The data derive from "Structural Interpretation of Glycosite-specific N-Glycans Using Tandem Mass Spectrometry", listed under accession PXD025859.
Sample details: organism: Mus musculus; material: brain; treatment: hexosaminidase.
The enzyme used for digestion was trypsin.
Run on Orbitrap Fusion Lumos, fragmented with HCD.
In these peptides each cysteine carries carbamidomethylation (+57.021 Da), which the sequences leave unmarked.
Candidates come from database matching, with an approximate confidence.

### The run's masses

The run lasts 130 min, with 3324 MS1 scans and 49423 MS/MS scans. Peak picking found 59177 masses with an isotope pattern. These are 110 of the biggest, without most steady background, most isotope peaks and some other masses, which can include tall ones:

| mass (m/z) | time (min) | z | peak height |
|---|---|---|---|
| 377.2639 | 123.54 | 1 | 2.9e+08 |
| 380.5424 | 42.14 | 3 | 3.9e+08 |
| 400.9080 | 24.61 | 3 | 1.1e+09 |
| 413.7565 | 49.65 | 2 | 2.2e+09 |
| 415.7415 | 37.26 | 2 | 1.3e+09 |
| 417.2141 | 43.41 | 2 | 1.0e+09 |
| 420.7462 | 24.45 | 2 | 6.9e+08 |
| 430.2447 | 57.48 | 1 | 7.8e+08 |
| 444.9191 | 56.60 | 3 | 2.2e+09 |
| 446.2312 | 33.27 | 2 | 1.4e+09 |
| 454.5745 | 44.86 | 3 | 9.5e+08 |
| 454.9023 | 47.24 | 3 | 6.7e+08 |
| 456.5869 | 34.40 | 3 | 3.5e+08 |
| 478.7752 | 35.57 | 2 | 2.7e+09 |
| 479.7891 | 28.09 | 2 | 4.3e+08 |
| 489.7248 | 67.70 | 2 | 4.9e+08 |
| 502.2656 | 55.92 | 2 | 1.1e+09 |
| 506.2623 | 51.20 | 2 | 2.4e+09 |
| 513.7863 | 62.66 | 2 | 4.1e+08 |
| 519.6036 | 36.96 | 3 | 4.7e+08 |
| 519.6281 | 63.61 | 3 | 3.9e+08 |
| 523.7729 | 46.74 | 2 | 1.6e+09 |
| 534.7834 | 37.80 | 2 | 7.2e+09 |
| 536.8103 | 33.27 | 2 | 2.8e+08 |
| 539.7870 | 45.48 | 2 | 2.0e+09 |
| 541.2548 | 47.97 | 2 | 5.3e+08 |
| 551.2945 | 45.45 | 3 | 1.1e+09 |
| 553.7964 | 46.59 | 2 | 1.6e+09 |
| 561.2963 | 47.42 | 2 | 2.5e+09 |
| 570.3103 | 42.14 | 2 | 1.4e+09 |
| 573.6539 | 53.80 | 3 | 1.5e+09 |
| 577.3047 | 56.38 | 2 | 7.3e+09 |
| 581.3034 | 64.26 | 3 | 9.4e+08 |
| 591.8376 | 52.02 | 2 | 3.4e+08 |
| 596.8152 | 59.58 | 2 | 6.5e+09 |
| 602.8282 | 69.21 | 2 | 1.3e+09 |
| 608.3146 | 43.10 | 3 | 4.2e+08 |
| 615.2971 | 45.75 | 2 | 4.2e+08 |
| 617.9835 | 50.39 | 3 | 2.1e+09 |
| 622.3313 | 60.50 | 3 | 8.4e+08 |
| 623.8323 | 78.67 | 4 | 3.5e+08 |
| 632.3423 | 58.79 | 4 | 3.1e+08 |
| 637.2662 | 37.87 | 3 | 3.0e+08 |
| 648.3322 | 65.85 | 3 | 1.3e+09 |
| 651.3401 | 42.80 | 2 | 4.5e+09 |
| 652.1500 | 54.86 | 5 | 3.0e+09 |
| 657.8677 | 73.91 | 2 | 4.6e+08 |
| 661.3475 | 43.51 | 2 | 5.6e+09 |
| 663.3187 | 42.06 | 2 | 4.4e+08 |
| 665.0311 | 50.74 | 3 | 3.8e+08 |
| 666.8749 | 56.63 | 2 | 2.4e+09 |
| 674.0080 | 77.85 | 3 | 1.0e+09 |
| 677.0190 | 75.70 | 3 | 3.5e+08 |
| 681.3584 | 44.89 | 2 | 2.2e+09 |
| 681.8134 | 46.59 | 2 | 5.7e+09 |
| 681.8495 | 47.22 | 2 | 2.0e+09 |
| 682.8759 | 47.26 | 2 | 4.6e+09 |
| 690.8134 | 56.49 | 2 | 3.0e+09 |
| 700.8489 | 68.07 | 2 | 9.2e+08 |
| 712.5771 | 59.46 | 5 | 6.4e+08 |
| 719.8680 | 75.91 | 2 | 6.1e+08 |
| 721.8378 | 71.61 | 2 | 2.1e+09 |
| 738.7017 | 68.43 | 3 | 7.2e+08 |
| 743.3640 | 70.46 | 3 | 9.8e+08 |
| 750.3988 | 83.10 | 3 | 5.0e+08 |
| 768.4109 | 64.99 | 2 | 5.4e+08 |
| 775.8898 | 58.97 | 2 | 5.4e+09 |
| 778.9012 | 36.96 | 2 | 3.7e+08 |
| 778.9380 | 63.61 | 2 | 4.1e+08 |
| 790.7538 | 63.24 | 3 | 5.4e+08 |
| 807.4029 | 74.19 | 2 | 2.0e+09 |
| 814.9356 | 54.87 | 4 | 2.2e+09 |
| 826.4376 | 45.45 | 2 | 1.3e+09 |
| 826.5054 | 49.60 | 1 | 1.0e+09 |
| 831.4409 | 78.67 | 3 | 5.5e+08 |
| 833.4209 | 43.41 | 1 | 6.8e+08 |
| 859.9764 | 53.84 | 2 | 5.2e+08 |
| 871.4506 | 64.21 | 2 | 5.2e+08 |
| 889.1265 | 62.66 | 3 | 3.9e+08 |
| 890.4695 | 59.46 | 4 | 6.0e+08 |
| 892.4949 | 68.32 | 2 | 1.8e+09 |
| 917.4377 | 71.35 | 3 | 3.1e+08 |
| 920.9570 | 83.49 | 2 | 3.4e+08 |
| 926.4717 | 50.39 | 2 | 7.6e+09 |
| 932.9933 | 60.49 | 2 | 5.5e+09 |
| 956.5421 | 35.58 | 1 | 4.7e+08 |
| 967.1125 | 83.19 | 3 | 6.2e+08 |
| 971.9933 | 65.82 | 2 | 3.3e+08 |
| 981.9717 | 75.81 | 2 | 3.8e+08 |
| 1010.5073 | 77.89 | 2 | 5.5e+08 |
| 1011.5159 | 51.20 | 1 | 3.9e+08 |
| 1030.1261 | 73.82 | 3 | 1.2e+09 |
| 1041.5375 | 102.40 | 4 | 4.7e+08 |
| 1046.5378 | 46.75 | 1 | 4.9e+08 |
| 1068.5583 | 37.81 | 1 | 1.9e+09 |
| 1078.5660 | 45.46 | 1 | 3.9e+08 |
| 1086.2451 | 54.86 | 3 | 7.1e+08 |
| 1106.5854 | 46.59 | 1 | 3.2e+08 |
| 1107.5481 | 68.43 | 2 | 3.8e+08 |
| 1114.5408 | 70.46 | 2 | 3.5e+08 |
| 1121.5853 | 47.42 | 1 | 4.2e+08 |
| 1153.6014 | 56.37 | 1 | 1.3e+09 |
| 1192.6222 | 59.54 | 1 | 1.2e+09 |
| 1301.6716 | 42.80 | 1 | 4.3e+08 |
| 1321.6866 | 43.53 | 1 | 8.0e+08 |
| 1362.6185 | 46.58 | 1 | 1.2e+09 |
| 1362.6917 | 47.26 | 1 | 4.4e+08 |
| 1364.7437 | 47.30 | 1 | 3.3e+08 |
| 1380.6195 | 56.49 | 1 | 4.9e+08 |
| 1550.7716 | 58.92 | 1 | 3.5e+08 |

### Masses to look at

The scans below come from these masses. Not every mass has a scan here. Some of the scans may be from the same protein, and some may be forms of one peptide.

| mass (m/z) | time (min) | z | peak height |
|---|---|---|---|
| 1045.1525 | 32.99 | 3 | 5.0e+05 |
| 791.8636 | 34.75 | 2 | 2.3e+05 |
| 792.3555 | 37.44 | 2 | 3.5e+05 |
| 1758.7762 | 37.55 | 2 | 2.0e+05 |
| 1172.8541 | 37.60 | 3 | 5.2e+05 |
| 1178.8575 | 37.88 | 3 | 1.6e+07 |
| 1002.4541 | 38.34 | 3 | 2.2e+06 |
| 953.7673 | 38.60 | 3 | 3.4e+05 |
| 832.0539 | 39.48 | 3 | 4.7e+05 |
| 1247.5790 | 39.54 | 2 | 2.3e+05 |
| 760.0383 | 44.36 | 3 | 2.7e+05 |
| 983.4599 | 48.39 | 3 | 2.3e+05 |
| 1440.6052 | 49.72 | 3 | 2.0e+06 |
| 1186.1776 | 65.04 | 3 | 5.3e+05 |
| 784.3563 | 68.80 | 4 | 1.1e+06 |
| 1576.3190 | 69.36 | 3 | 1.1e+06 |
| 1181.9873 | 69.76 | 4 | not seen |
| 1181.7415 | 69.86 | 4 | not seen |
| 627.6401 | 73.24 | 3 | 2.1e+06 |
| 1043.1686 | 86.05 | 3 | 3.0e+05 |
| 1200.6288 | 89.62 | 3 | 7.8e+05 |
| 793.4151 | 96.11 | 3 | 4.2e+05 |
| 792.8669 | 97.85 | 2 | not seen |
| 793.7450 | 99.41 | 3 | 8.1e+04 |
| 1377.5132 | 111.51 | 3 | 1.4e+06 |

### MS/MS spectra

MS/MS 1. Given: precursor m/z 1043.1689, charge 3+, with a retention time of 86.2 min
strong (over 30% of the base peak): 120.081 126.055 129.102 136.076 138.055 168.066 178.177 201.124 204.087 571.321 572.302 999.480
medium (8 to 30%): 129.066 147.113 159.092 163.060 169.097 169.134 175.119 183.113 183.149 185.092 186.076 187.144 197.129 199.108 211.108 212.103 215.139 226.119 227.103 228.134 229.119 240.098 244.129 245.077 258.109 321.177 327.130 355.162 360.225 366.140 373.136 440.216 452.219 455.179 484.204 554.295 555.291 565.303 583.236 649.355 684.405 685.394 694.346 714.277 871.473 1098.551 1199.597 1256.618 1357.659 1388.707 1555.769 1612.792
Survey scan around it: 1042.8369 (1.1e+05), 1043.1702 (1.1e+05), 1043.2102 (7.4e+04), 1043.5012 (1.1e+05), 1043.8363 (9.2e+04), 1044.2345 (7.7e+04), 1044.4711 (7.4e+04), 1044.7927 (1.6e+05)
Annotated peaks:
120.08,immonium F
129.10,y1-H2O
147.11,y1
240.10,b2-H2O
258.11,b2
321.18,y3
452.22,y4
565.30,y5
694.35,y6
999.48,y9
1098.55,y10
1199.60,y11
1256.62,y12
1357.66,y13
1555.77,y15
1612.79,y16
Peptide: EQFDSLTPLPEQEGPTTGTVGTFELMSSK at M+1 0.90

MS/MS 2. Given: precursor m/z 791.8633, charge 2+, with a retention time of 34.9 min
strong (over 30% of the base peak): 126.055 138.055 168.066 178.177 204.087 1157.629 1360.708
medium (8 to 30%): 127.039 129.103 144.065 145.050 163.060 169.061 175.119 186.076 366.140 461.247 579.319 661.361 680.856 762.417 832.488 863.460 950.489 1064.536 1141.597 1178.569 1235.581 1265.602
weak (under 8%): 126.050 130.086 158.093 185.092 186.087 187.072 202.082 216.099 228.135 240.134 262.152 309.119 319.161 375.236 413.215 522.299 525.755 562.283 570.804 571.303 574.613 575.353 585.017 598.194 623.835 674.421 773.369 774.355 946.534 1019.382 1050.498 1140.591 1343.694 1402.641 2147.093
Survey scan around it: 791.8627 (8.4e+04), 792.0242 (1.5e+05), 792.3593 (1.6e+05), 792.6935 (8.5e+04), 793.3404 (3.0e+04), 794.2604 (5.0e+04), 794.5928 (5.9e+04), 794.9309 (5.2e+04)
Annotated peaks:
158.09,y1-NH3
169.06,b2-H2O
175.12,y1
187.07,b2
461.25,y4
661.36,y6
762.42,y7
863.46,y8
950.49,y9
1064.54,y10
1178.57,y11
1265.60,y12
Peptide: EGMSNNSTTSISQAR 0.99
From: Guanine nucleotide-binding protein G(I)/G(S)/G(O) subunit gamma-4 (Gng4, P50153)

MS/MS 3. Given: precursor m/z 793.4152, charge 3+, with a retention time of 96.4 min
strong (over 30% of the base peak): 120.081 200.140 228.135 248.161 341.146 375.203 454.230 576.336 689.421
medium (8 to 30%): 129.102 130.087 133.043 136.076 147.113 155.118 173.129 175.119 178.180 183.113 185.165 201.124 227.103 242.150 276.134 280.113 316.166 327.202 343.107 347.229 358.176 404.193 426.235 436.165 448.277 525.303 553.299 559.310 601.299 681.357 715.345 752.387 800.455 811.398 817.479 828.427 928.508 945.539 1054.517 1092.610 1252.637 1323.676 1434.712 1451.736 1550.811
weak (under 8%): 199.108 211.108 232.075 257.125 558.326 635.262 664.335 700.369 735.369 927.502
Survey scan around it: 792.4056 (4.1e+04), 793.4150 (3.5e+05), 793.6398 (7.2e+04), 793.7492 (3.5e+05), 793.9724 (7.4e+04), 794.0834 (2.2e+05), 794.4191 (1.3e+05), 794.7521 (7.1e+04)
Annotated peaks:
120.08,immonium F
129.10,y1-H2O
130.09,y1-NH3
133.04,immonium C(cam)
147.11,y1
173.13,internal TV-CO
183.11,internal TV-H2O
199.11,internal PE-CO
200.14,a2
201.12,internal TV
211.11,b2-NH3
227.10,internal PE
228.14,b2
232.08,internal AC
242.15,internal QI
248.16,y2
257.13,internal QQ
276.13,internal FQ
327.20,internal NLV
341.15,internal PEN
347.23,y3
358.18,b3-NH3
375.20,b3
404.19,internal FQQ
436.17,internal CFQ
448.28,y4
454.23,internal PENL
553.30,internal PENLV
558.33,y5-H2O
559.31,y5-NH3
576.34,y5
601.30,b5
681.36,internal PENLVQ
689.42,y6
715.35,b6
800.46,y7-NH3
811.40,b7-NH3
817.48,y7
828.43,b7
927.50,b8
928.51,y8-NH3
945.54,y8
1092.61,y9
1252.64,y10
1323.68,y11
1434.71,y12-NH3
1451.74,y12
1550.81,y13
Peptide: NLFPENLVQACFQQIQTVTK 0.99
From: Excitatory amino acid transporter 2 (Slc1a2, P43006)

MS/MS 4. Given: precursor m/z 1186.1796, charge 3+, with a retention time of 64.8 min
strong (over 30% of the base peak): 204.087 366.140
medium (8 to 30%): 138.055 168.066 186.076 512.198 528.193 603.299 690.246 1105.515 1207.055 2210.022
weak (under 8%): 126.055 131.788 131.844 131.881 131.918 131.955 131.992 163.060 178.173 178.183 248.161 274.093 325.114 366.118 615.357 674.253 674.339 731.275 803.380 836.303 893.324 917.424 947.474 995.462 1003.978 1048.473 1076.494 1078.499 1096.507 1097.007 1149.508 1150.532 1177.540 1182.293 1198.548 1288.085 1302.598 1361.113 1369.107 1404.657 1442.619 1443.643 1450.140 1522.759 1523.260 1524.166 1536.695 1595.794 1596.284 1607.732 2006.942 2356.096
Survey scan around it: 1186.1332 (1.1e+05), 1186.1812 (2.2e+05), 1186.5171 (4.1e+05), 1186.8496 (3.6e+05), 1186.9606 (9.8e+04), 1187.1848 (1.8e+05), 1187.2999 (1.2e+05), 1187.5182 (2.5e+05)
Annotated peaks:
138.06,oxonium HexNAc fragment
168.07,oxonium HexNAc-2H2O
186.08,oxonium HexNAc-H2O
204.09,oxonium HexNAc
248.16,y2
366.14,oxonium HexHexNAc
512.20,oxonium HexHexNAcFuc
528.19,oxonium Hex2HexNAc
603.30,y5
615.36,b6
674.34,y6
803.38,y7
917.42,y8
1003.98,Y0^2
1048.47,y9
1105.52,Y1^2
1149.51,y10
1207.06,Y2^2
1288.09,Y3^2
1369.11,Y4^2
1404.66,b13
1450.14,Y5^2
2006.94,Y0
2210.02,Y1
2356.10,Y1+Fuc
Peptide: AVISMLNETMNEAPEETK carrying about 1550 Da of N-glycan of unsettled composition 0.90
From: Excitatory amino acid transporter 2 (Slc1a2, P43006)

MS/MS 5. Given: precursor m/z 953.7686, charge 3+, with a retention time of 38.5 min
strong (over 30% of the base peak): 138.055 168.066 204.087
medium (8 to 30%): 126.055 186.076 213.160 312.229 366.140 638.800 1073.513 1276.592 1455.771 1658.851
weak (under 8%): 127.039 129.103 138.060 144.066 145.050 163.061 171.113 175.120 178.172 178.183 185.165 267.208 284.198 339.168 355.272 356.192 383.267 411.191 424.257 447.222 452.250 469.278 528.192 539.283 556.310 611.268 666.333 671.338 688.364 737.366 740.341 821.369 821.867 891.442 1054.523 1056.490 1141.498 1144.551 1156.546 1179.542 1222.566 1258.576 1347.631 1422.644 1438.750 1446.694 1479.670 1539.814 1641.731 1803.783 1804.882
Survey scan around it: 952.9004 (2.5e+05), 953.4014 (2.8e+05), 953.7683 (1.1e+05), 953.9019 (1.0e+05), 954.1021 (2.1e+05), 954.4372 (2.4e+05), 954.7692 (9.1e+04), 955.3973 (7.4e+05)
Annotated peaks:
129.10,y1-H2O
138.06,oxonium HexNAc fragment
144.07,oxonium HexNAc fragment
168.07,oxonium HexNAc-2H2O
171.11,internal VA
185.17,a2
186.08,oxonium HexNAc-H2O
204.09,oxonium HexNAc
213.16,b2
284.20,internal LVA
312.23,b3
355.27,a4
366.14,oxonium HexHexNAc
383.27,b4
411.19,internal PPSE
528.19,oxonium Hex2HexNAc
611.27,internal PPSEEA
1056.49,y10-NH3
1073.51,y10
1144.55,y11
1455.77,Y0
1658.85,Y1
Peptide: VLVAPPSEEAN[Glycan:HexNAc3Hex4Fuc1]TTK 0.90
From: Excitatory amino acid transporter 2 (Slc1a2, P43006)

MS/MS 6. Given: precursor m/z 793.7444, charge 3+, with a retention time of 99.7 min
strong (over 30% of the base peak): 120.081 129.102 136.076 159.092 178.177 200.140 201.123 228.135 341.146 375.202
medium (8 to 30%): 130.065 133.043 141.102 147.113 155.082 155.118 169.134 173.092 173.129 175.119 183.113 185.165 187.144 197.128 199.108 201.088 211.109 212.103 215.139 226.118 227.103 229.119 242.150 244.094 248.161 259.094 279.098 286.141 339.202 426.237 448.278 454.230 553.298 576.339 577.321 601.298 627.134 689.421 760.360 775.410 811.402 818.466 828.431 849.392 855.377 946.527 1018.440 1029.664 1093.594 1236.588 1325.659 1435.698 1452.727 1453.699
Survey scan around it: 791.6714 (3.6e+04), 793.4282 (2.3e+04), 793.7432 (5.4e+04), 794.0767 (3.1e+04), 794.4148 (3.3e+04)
Compared with scan 3, the neutral mass is about 0.99 Da heavier. Recurring here: scan 3's b3, b5, b7, y1, y2, y4, y5 and y6. Moved by the same mass: scan 3's y7 to 818.47, y8 to 946.53, y9 to 1093.59, y12 to 1452.73.
Annotated peaks:
120.08,immonium F
129.10,y1-H2O
133.04,immonium C(cam)
147.11,y1
200.14,a2
211.11,b2-NH3
228.14,b2
248.16,y2
341.15,internal PEN
375.20,b3
448.28,y4
454.23,internal PENL
553.30,internal PENLV
576.34,y5
601.30,b5
689.42,y6
811.40,b7-NH3
818.47,y7
828.43,b7
946.53,y8
1093.59,y9
1236.59,y10-NH3
1435.70,y12-NH3
1452.73,y12
Peptide: NLFPENLVQACFQQ[Deamidated]IQTVTK 0.95
From: Excitatory amino acid transporter 2 (Slc1a2, P43006)

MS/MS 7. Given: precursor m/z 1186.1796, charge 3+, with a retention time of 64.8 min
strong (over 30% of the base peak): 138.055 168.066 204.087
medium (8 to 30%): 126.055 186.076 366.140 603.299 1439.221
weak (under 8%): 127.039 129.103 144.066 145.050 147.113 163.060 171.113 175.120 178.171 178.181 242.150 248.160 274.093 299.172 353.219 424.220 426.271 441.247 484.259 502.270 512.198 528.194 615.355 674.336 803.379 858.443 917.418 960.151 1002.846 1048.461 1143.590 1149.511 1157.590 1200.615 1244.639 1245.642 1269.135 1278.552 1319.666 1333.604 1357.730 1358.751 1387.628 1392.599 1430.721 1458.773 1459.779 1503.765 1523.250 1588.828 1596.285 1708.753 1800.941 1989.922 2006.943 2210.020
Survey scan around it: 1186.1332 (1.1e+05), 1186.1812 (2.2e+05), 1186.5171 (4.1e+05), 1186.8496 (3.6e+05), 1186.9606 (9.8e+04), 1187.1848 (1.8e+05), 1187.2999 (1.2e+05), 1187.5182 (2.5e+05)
Annotated peaks:
129.10,y1-H2O
138.06,oxonium HexNAc fragment
144.07,oxonium HexNAc fragment
147.11,y1
168.07,oxonium HexNAc-2H2O
171.11,b2
186.08,oxonium HexNAc-H2O
204.09,oxonium HexNAc
248.16,y2
353.22,b4-H2O
366.14,oxonium HexHexNAc
484.26,b5-H2O
502.27,b5
512.20,oxonium HexHexNAcFuc
528.19,oxonium Hex2HexNAc
603.30,y5
615.36,b6
674.34,y6
803.38,y7
858.44,b8
917.42,y8
1048.46,y9
1149.51,y10
1278.55,y11
1333.60,b12
1387.63,b13-NH3
1392.60,y12
2006.94,Y0
2210.02,Y1
Peptide: AVISMLNETMNEAPEETK plus an N-glycan near 1550 Da; its composition is open 0.90
From: Excitatory amino acid transporter 2 (Slc1a2, P43006)

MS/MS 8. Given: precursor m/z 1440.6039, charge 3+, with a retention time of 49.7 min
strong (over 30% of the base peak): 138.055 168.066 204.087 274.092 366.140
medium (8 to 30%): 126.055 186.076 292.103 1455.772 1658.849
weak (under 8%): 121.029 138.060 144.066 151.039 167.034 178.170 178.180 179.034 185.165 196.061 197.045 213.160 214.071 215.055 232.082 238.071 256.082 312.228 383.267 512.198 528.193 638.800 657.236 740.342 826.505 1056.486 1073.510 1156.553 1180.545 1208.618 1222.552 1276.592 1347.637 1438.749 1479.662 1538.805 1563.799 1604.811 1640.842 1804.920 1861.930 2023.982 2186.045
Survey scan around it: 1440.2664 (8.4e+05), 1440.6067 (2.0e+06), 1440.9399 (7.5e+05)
Annotated peaks:
138.06,oxonium HexNAc fragment
144.07,oxonium HexNAc fragment
168.07,oxonium HexNAc-2H2O
185.17,a2
186.08,oxonium HexNAc-H2O
204.09,oxonium HexNAc
213.16,b2
312.23,b3
366.14,oxonium HexHexNAc
383.27,b4
512.20,oxonium HexHexNAcFuc
528.19,oxonium Hex2HexNAc
1056.49,y10-NH3
1073.51,y10
1208.62,b12
1455.77,Y0
1658.85,Y1
1804.92,Y1+Fuc
1861.93,Y2
2023.98,Y3
2186.05,Y4
Peptide: VLVAPPSEEANTTK carrying about 2864 Da of N-glycan of unsettled composition 0.90
From: Excitatory amino acid transporter 2 (Slc1a2, P43006)

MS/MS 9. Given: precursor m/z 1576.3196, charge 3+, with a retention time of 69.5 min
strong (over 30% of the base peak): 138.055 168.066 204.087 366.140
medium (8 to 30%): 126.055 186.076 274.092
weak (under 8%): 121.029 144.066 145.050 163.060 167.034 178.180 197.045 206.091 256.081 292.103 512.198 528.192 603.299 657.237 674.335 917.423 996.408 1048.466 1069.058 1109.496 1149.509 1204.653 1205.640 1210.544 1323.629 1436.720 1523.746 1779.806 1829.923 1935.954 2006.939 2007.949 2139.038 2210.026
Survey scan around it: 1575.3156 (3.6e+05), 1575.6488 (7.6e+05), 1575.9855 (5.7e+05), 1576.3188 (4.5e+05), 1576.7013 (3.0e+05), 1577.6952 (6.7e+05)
Annotated peaks:
138.06,oxonium HexNAc fragment
144.07,oxonium HexNAc fragment
168.07,oxonium HexNAc-2H2O
186.08,oxonium HexNAc-H2O
204.09,oxonium HexNAc
366.14,oxonium HexHexNAc
528.19,oxonium Hex2HexNAc
603.30,y5
674.34,y6
917.42,y8
1048.47,y9
1149.51,y10
2006.94,Y0
2007.95,Y0+i
2210.03,Y1
Peptide: AVISMLNETMNEAPEETK carrying about 2718 Da of N-glycan of unsettled composition, taking the precursor as the M+2 isotope peak 0.90
From: Excitatory amino acid transporter 2 (Slc1a2, P43006)

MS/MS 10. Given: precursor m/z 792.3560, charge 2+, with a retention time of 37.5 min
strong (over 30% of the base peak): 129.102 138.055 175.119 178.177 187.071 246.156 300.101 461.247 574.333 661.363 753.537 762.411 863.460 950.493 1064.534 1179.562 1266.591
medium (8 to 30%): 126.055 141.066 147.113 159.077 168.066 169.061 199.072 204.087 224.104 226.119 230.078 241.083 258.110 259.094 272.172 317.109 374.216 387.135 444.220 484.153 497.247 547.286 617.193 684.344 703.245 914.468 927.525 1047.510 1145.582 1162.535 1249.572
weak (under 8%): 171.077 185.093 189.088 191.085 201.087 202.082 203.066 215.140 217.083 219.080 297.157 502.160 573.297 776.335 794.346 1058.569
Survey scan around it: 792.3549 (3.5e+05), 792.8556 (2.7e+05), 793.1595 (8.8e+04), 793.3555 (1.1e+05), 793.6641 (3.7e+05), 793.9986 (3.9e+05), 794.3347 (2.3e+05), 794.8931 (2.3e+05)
Relative to scan 2, this peptide measures about 0.99 Da heavier. Recurring here: that scan's b2, y1, y4, y6, y7, y8, y9 and y10. Shifted by that mass: scan 2's y11 to 1179.56, y12 to 1266.59.
Annotated peaks:
159.08,a2
169.06,b2-H2O
171.08,internal ST-H2O
175.12,y1
187.07,b2
189.09,internal ST
191.09,internal MS-CO
202.08,internal NS
203.07,internal SN[Deamidated]
219.08,internal MS
230.08,internal N[Deamidated]N
246.16,y2
300.10,b3-H2O
317.11,internal SN[Deamidated]N
374.22,y3
387.14,b4-H2O
444.22,y4-NH3
461.25,y4
502.16,b5-H2O
574.33,y5
617.19,b6-NH3
661.36,y6
762.41,y7
863.46,y8
950.49,y9
1047.51,y10-NH3
1064.53,y10
1162.54,y11-NH3
1179.56,y11
1249.57,y12-NH3
1266.59,y12
Peptide: EGMSN[Deamidated]NSTTSISQAR 0.99
From: Guanine nucleotide-binding protein G(I)/G(S)/G(O) subunit gamma-4 (Gng4, P50153)

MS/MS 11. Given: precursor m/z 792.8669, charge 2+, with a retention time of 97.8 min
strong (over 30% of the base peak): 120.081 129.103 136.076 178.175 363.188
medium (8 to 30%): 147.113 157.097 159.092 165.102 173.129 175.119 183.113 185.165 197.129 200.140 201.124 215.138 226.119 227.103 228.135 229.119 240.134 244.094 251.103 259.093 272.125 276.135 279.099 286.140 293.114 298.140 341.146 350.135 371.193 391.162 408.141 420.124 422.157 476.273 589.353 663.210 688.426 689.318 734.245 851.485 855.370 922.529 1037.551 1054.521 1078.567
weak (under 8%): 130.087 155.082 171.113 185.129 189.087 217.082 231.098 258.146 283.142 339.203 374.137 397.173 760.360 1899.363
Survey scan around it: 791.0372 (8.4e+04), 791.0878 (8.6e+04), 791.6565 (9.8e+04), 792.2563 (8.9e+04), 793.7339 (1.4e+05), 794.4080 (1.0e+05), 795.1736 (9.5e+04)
Annotated peaks:
120.08,immonium F
129.10,y1-H2O
130.09,y1-NH3
136.08,immonium Y
147.11,y1
258.15,y2-H2O
350.14,internal DAY
363.19,y3
374.14,internal FQ[Ammonia-loss]D
476.27,y4
589.35,y5
663.21,b5
688.43,y6
734.25,b6
851.49,y7
922.53,y8
1037.55,y9
Peptide: CEFQ[Ammonia-loss]DAYVLLSEK 0.50; CEFQ[Ammonia-loss]DAYVLISEK 0.20
These differ only by I and L, which have the same mass.
From: 60 kDa heat shock protein, mitochondrial (Hspd1, P63038), if the peptide is right

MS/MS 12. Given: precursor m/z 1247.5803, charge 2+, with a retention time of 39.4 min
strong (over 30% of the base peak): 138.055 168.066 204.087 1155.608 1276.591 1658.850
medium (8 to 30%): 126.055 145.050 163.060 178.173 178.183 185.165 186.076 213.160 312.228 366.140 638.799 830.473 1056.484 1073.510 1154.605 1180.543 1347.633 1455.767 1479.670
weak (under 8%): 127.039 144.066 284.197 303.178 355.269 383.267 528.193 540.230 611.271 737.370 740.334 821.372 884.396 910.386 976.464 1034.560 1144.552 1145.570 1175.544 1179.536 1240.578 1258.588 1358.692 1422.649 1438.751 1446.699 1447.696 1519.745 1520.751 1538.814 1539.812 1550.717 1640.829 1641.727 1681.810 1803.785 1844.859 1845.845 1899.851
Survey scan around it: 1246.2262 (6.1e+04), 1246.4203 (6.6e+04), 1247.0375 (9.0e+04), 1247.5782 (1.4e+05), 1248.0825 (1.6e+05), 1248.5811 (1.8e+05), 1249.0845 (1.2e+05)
Annotated peaks:
138.06,oxonium HexNAc fragment
144.07,oxonium HexNAc fragment
168.07,oxonium HexNAc-2H2O
185.17,a2
186.08,oxonium HexNAc-H2O
204.09,oxonium HexNAc
213.16,b2
284.20,internal LVA
312.23,b3
355.27,a4
366.14,oxonium HexHexNAc
383.27,b4
528.19,oxonium Hex2HexNAc
540.23,internal PPSEE
611.27,internal PPSEEA
976.46,y9
1056.48,y10-NH3
1073.51,y10
1144.55,y11
1455.77,Y0
1658.85,Y1
Peptide: VLVAPPSEEANTTK plus an N-glycan near 1038 Da; its composition is open 0.90
From: Excitatory amino acid transporter 2 (Slc1a2, P43006)

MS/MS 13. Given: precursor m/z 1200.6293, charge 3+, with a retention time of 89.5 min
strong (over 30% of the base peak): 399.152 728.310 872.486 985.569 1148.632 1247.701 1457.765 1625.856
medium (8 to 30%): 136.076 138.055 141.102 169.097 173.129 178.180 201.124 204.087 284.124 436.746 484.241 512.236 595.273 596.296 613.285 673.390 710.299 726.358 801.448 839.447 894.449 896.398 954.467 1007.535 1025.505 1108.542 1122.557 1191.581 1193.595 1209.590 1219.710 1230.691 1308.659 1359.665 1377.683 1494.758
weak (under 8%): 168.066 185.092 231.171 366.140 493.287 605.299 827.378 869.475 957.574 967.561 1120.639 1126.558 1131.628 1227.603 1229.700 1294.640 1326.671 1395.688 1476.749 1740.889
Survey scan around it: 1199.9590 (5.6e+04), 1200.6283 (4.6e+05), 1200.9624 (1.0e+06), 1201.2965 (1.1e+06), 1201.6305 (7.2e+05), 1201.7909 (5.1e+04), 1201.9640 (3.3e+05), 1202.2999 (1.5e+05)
Annotated peaks: none
Peptide: no peptide assigned

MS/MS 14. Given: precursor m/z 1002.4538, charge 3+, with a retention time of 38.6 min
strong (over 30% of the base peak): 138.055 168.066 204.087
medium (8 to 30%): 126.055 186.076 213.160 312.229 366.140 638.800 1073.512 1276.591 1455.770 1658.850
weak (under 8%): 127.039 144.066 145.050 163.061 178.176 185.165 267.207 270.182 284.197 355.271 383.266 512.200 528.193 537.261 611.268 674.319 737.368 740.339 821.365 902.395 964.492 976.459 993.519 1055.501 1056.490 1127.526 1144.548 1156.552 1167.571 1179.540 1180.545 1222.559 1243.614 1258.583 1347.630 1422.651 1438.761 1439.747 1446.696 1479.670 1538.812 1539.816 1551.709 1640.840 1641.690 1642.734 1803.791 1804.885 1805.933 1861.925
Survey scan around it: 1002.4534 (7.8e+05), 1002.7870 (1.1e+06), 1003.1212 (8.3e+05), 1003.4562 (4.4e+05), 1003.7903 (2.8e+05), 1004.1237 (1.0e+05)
Annotated peaks:
138.06,oxonium HexNAc fragment
144.07,oxonium HexNAc fragment
168.07,oxonium HexNAc-2H2O
185.17,a2
186.08,oxonium HexNAc-H2O
204.09,oxonium HexNAc
213.16,b2
284.20,internal LVA
312.23,b3
355.27,a4
366.14,oxonium HexHexNAc
383.27,b4
512.20,oxonium HexHexNAcFuc
528.19,oxonium Hex2HexNAc
537.26,y10^2
611.27,internal PPSEEA
976.46,y9
993.52,b10
1055.50,y10-H2O
1056.49,y10-NH3
1073.51,y10
1127.53,y11-NH3
1144.55,y11
1243.61,y12
1455.77,Y0
1658.85,Y1
1861.93,Y2
Peptide: VLVAPPSEEANTTK carrying about 1550 Da of N-glycan of unsettled composition 0.90
From: Excitatory amino acid transporter 2 (Slc1a2, P43006)

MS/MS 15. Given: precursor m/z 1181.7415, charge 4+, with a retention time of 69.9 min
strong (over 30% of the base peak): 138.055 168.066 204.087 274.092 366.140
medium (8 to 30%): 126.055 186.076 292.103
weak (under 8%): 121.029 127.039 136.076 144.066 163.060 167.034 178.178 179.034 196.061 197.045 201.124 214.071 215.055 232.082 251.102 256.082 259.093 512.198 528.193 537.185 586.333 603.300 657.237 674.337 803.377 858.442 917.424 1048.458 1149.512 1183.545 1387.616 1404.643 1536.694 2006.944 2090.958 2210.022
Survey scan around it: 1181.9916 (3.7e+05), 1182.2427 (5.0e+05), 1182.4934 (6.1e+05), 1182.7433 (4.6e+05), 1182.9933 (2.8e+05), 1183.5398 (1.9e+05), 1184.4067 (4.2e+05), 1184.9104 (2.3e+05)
Annotated peaks:
138.06,oxonium HexNAc fragment
144.07,oxonium HexNAc fragment
168.07,oxonium HexNAc-2H2O
186.08,oxonium HexNAc-H2O
201.12,internal IS
204.09,oxonium HexNAc
259.09,internal EE
274.09,oxonium NeuAc-H2O
292.10,oxonium NeuAc
366.14,oxonium HexHexNAc
512.20,oxonium HexHexNAcFuc
528.19,oxonium Hex2HexNAc
603.30,y5
657.24,oxonium HexHexNAcNeuAc
674.34,y6
803.38,y7
858.44,b8
917.42,y8
1048.46,y9
1149.51,y10
1387.62,b13-NH3
1404.64,b13
2006.94,Y0
2210.02,Y1
Peptide: AVISMLNETMNEAPEETK with an N-glycan of about 2717 Da, composition not settled 0.90
From: Excitatory amino acid transporter 2 (Slc1a2, P43006)

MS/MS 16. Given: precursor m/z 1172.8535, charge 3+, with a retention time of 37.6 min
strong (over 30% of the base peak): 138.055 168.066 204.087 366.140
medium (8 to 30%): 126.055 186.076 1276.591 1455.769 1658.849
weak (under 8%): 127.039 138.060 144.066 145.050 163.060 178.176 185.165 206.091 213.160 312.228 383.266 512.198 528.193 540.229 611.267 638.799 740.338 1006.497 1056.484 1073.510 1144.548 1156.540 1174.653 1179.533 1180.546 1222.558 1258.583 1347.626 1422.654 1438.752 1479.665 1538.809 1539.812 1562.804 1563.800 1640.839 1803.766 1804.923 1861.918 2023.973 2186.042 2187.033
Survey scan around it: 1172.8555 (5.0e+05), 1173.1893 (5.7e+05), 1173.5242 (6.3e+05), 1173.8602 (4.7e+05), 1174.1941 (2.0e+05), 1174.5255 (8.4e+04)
Annotated peaks:
138.06,oxonium HexNAc fragment
144.07,oxonium HexNAc fragment
168.07,oxonium HexNAc-2H2O
185.17,a2
186.08,oxonium HexNAc-H2O
204.09,oxonium HexNAc
213.16,b2
312.23,b3
366.14,oxonium HexHexNAc
383.27,b4
512.20,oxonium HexHexNAcFuc
528.19,oxonium Hex2HexNAc
540.23,internal PPSEE
611.27,internal PPSEEA
1056.48,y10-NH3
1073.51,y10
1144.55,y11
1455.77,Y0
1658.85,Y1
1804.92,Y1+Fuc
1861.92,Y2
2023.97,Y3
2186.04,Y4
2187.03,Y4+i
Peptide: VLVAPPSEEANTTK plus an N-glycan near 2061 Da; its composition is open 0.90
From: Excitatory amino acid transporter 2 (Slc1a2, P43006)

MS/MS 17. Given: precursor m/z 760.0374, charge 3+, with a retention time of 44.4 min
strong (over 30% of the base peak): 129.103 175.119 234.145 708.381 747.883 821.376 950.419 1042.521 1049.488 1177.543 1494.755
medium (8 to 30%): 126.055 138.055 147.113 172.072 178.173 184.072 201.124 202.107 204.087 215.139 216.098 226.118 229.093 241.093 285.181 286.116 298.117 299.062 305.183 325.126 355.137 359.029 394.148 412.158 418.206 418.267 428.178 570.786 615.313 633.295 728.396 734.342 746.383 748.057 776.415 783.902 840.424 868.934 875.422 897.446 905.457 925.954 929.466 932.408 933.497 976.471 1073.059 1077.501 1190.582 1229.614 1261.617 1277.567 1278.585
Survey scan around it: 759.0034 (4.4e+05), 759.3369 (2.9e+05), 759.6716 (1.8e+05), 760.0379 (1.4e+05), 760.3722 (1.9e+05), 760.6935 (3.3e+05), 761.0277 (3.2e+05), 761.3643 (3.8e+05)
Annotated peaks: none
Peptide: unknown

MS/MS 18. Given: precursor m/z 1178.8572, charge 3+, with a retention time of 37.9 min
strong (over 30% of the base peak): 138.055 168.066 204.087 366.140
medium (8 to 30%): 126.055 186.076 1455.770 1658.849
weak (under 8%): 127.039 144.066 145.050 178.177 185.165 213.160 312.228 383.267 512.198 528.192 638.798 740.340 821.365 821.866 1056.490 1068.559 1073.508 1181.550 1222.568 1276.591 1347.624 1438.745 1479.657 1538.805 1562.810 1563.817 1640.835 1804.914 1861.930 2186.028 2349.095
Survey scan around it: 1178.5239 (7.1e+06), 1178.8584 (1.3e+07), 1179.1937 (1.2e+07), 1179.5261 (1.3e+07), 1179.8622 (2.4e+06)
Annotated peaks:
138.06,oxonium HexNAc fragment
144.07,oxonium HexNAc fragment
168.07,oxonium HexNAc-2H2O
185.17,a2
186.08,oxonium HexNAc-H2O
204.09,oxonium HexNAc
213.16,b2
312.23,b3
366.14,oxonium HexHexNAc
383.27,b4
512.20,oxonium HexHexNAcFuc
528.19,oxonium Hex2HexNAc
1056.49,y10-NH3
1073.51,y10
1455.77,Y0
1658.85,Y1
1804.91,Y1+Fuc
1861.93,Y2
2186.03,Y4
Peptide: VLVAPPSEEANTTK, glycosylated (about 2077 Da of glycan, composition uncertain), taking the precursor as the M+2 isotope peak 0.90
From: Excitatory amino acid transporter 2 (Slc1a2, P43006)

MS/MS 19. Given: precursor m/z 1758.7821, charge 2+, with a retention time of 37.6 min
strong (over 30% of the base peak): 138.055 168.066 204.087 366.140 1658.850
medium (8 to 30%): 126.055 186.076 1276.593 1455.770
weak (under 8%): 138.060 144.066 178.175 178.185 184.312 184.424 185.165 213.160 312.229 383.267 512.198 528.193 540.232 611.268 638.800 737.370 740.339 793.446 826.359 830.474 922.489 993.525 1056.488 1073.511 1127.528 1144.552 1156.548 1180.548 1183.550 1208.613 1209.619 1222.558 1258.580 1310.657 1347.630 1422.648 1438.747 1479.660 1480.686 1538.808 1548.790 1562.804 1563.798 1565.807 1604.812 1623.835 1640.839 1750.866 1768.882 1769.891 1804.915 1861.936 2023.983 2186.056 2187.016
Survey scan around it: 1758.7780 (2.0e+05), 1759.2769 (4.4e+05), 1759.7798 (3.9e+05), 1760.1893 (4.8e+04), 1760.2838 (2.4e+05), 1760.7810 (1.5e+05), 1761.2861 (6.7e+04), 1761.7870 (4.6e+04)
Annotated peaks:
138.06,oxonium HexNAc fragment
144.07,oxonium HexNAc fragment
168.07,oxonium HexNAc-2H2O
185.17,a2
186.08,oxonium HexNAc-H2O
204.09,oxonium HexNAc
213.16,b2
312.23,b3
366.14,oxonium HexHexNAc
383.27,b4
512.20,oxonium HexHexNAcFuc
528.19,oxonium Hex2HexNAc
540.23,internal PPSEE
611.27,internal PPSEEA
793.45,b8
922.49,b9
993.53,b10
1056.49,y10-NH3
1073.51,y10
1127.53,y11-NH3
1144.55,y11
1208.61,b12
1209.62,b12+i
1455.77,Y0
1658.85,Y1
1804.92,Y1+Fuc
1861.94,Y2
2023.98,Y3
2186.06,Y4
Peptide: VLVAPPSEEANTTK carrying about 2061 Da of N-glycan of unsettled composition 0.90
From: Excitatory amino acid transporter 2 (Slc1a2, P43006)

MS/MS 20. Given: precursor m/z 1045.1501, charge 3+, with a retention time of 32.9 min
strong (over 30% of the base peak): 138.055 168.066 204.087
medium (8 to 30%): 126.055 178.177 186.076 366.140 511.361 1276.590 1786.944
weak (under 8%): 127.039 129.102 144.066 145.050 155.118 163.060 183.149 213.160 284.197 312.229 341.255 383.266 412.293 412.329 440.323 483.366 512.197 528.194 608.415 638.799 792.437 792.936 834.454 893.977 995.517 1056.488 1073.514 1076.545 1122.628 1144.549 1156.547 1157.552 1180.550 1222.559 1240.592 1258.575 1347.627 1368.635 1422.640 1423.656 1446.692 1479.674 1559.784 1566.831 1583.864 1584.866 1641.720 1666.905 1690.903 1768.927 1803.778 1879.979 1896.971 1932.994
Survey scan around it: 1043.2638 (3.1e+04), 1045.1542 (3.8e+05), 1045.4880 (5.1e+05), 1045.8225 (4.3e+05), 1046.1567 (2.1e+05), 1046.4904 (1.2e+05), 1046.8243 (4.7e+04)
Annotated peaks:
129.10,y1-H2O
138.06,oxonium HexNAc fragment
144.07,oxonium HexNAc fragment
168.07,oxonium HexNAc-2H2O
186.08,oxonium HexNAc-H2O
204.09,oxonium HexNAc
213.16,internal VL
284.20,internal LVA
312.23,internal VLV
341.26,b3
366.14,oxonium HexHexNAc
383.27,internal VLVA
412.33,a4
440.32,b4
483.37,a5
511.36,b5
512.20,oxonium HexHexNAcFuc
528.19,oxonium Hex2HexNAc
608.42,b6
792.44,Y0^2
792.94,Y0^2+i
893.98,Y1^2
995.52,Y2^2
1056.49,y10-NH3
1073.51,y10
1076.55,Y3^2
1144.55,y11
1583.86,Y0
1584.87,Y0+i
1786.94,Y1
1932.99,Y1+Fuc
Peptide: KVLVAPPSEEANTTK carrying about 1550 Da of N-glycan of unsettled composition 0.90
From: Excitatory amino acid transporter 2 (Slc1a2, P43006)

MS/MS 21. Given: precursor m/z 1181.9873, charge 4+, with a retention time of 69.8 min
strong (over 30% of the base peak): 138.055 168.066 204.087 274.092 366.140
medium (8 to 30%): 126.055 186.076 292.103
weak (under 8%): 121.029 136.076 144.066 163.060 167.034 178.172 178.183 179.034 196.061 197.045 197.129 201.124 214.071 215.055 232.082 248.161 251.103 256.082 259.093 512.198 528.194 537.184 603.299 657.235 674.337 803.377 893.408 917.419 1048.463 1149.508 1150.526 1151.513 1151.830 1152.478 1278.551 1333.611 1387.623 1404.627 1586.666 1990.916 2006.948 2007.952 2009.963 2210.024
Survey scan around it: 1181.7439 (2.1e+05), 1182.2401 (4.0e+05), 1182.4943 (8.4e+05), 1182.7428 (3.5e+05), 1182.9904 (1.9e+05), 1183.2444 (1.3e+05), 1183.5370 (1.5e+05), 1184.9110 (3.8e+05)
Annotated peaks:
138.06,oxonium HexNAc fragment
144.07,oxonium HexNAc fragment
168.07,oxonium HexNAc-2H2O
186.08,oxonium HexNAc-H2O
201.12,internal IS
204.09,oxonium HexNAc
248.16,y2
259.09,internal EE
274.09,oxonium NeuAc-H2O
292.10,oxonium NeuAc
366.14,oxonium HexHexNAc
512.20,oxonium HexHexNAcFuc
528.19,oxonium Hex2HexNAc
603.30,y5
657.24,oxonium HexHexNAcNeuAc
674.34,y6
803.38,y7
917.42,y8
1048.46,y9
1149.51,y10
1278.55,y11
1333.61,b12
1387.62,b13-NH3
2006.95,Y0
2007.95,Y0+i
2210.02,Y1
Peptide: AVISMLN[Glycan:HexNAc5Hex6Fuc1NeuAc2]ETMNEAPEETK at M+2 0.90
From: Excitatory amino acid transporter 2 (Slc1a2, P43006)

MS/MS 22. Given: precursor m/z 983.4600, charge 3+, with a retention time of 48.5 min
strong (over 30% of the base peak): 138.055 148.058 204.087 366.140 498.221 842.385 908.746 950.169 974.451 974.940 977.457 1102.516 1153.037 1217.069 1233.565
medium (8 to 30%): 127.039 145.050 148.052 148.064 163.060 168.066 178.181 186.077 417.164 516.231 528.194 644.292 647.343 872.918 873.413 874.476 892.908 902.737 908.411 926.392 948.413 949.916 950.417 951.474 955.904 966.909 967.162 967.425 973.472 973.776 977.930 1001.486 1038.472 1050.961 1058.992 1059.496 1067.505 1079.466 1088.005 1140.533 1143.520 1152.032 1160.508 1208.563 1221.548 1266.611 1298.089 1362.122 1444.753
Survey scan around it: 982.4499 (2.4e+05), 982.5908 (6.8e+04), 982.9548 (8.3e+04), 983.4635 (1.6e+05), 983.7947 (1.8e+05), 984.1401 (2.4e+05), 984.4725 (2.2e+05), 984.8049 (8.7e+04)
Annotated peaks:
417.16,b4
498.22,b5-H2O
516.23,b5
644.29,b6
872.92,y17^2
873.41,y17^2+i
977.46,parent-H2O^3
1001.49,y20^2
1058.99,y21^2
1059.50,y21^2+i
1102.52,y22^2
1153.04,y23^2
1208.56,y24-NH3^2
1217.07,y24^2
1266.61,y25^2
Peptide: ADETVQTSDGSISAQHSSASLQDSVNASR 0.90
From: Cordon-bleu protein-like 1 (Cobll1, Q3UMF0)

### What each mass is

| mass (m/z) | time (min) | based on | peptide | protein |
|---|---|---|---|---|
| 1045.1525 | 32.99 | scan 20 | KVLVAPPSEEANTTK carrying about 1550 Da of N-glycan of unsettled composition | Slc1a2 |
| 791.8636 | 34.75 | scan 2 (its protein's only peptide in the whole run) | EGMSNNSTTSISQAR | Gng4 (rests on one peptide) |
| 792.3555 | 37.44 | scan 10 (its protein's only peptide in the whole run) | EGMSN[Deamidated]NSTTSISQAR | Gng4 (rests on one peptide) |
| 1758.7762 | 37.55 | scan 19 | VLVAPPSEEANTTK with an N-glycan of about 2061 Da, composition not settled | Slc1a2 |
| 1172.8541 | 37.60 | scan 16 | VLVAPPSEEANTTK, glycosylated (about 2061 Da of glycan, composition uncertain) | Slc1a2 |
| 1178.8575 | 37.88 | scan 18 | VLVAPPSEEANTTK plus an N-glycan near 2077 Da; its composition is open, taking the precursor as the M+2 isotope peak | Slc1a2 |
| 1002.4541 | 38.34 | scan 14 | VLVAPPSEEANTTK carrying about 1550 Da of N-glycan of unsettled composition | Slc1a2 |
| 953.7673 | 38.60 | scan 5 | VLVAPPSEEAN[Glycan:HexNAc3Hex4Fuc1]TTK | Slc1a2 |
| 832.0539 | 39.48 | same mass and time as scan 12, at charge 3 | VLVAPPSEEANTTK carrying about 1038 Da of N-glycan of unsettled composition | Slc1a2 |
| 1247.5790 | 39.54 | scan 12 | VLVAPPSEEANTTK, glycosylated (about 1038 Da of glycan, composition uncertain) | Slc1a2 |
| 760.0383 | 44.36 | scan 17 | no label | - |
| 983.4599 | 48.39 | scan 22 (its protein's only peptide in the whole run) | ADETVQTSDGSISAQHSSASLQDSVNASR | Cobll1 (rests on one peptide) |
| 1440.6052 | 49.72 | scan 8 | VLVAPPSEEANTTK with an N-glycan of about 2864 Da, composition not settled | Slc1a2 |
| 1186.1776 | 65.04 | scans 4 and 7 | AVISMLNETMNEAPEETK plus an N-glycan near 1550 Da; its composition is open | Slc1a2 |
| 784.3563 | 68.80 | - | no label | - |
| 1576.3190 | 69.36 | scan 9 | AVISMLNETMNEAPEETK plus an N-glycan near 2718 Da; its composition is open, taking the precursor as the M+2 isotope peak | Slc1a2 |
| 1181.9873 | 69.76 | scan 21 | AVISMLN[Glycan:HexNAc5Hex6Fuc1NeuAc2]ETMNEAPEETK at M+2 | Slc1a2 |
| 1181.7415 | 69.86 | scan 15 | AVISMLNETMNEAPEETK with an N-glycan of about 2717 Da, composition not settled | Slc1a2 |
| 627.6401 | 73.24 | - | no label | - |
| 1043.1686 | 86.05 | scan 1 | EQFDSLTPLPEQEGPTTGTVGTFELMSSK at M+1 | - |
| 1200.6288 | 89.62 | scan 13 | no label | - |
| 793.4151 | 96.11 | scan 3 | NLFPENLVQACFQQIQTVTK | Slc1a2 |
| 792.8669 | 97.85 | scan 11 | CEFQ[Ammonia-loss]DAYVLLSEK (uncertain) | Hspd1, if the peptide is right |
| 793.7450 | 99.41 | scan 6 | NLFPENLVQACFQQ[Deamidated]IQTVTK | Slc1a2 |
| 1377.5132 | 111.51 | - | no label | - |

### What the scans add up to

- Scans 3, 4, 5, 6, 7, 8, 9, 12, 14, 15, 16, 18, 19, 20 and 21: 4 peptides of Excitatory amino acid transporter 2 (Slc1a2, P43006). These scans cover residues 174-226 of its 572 residues.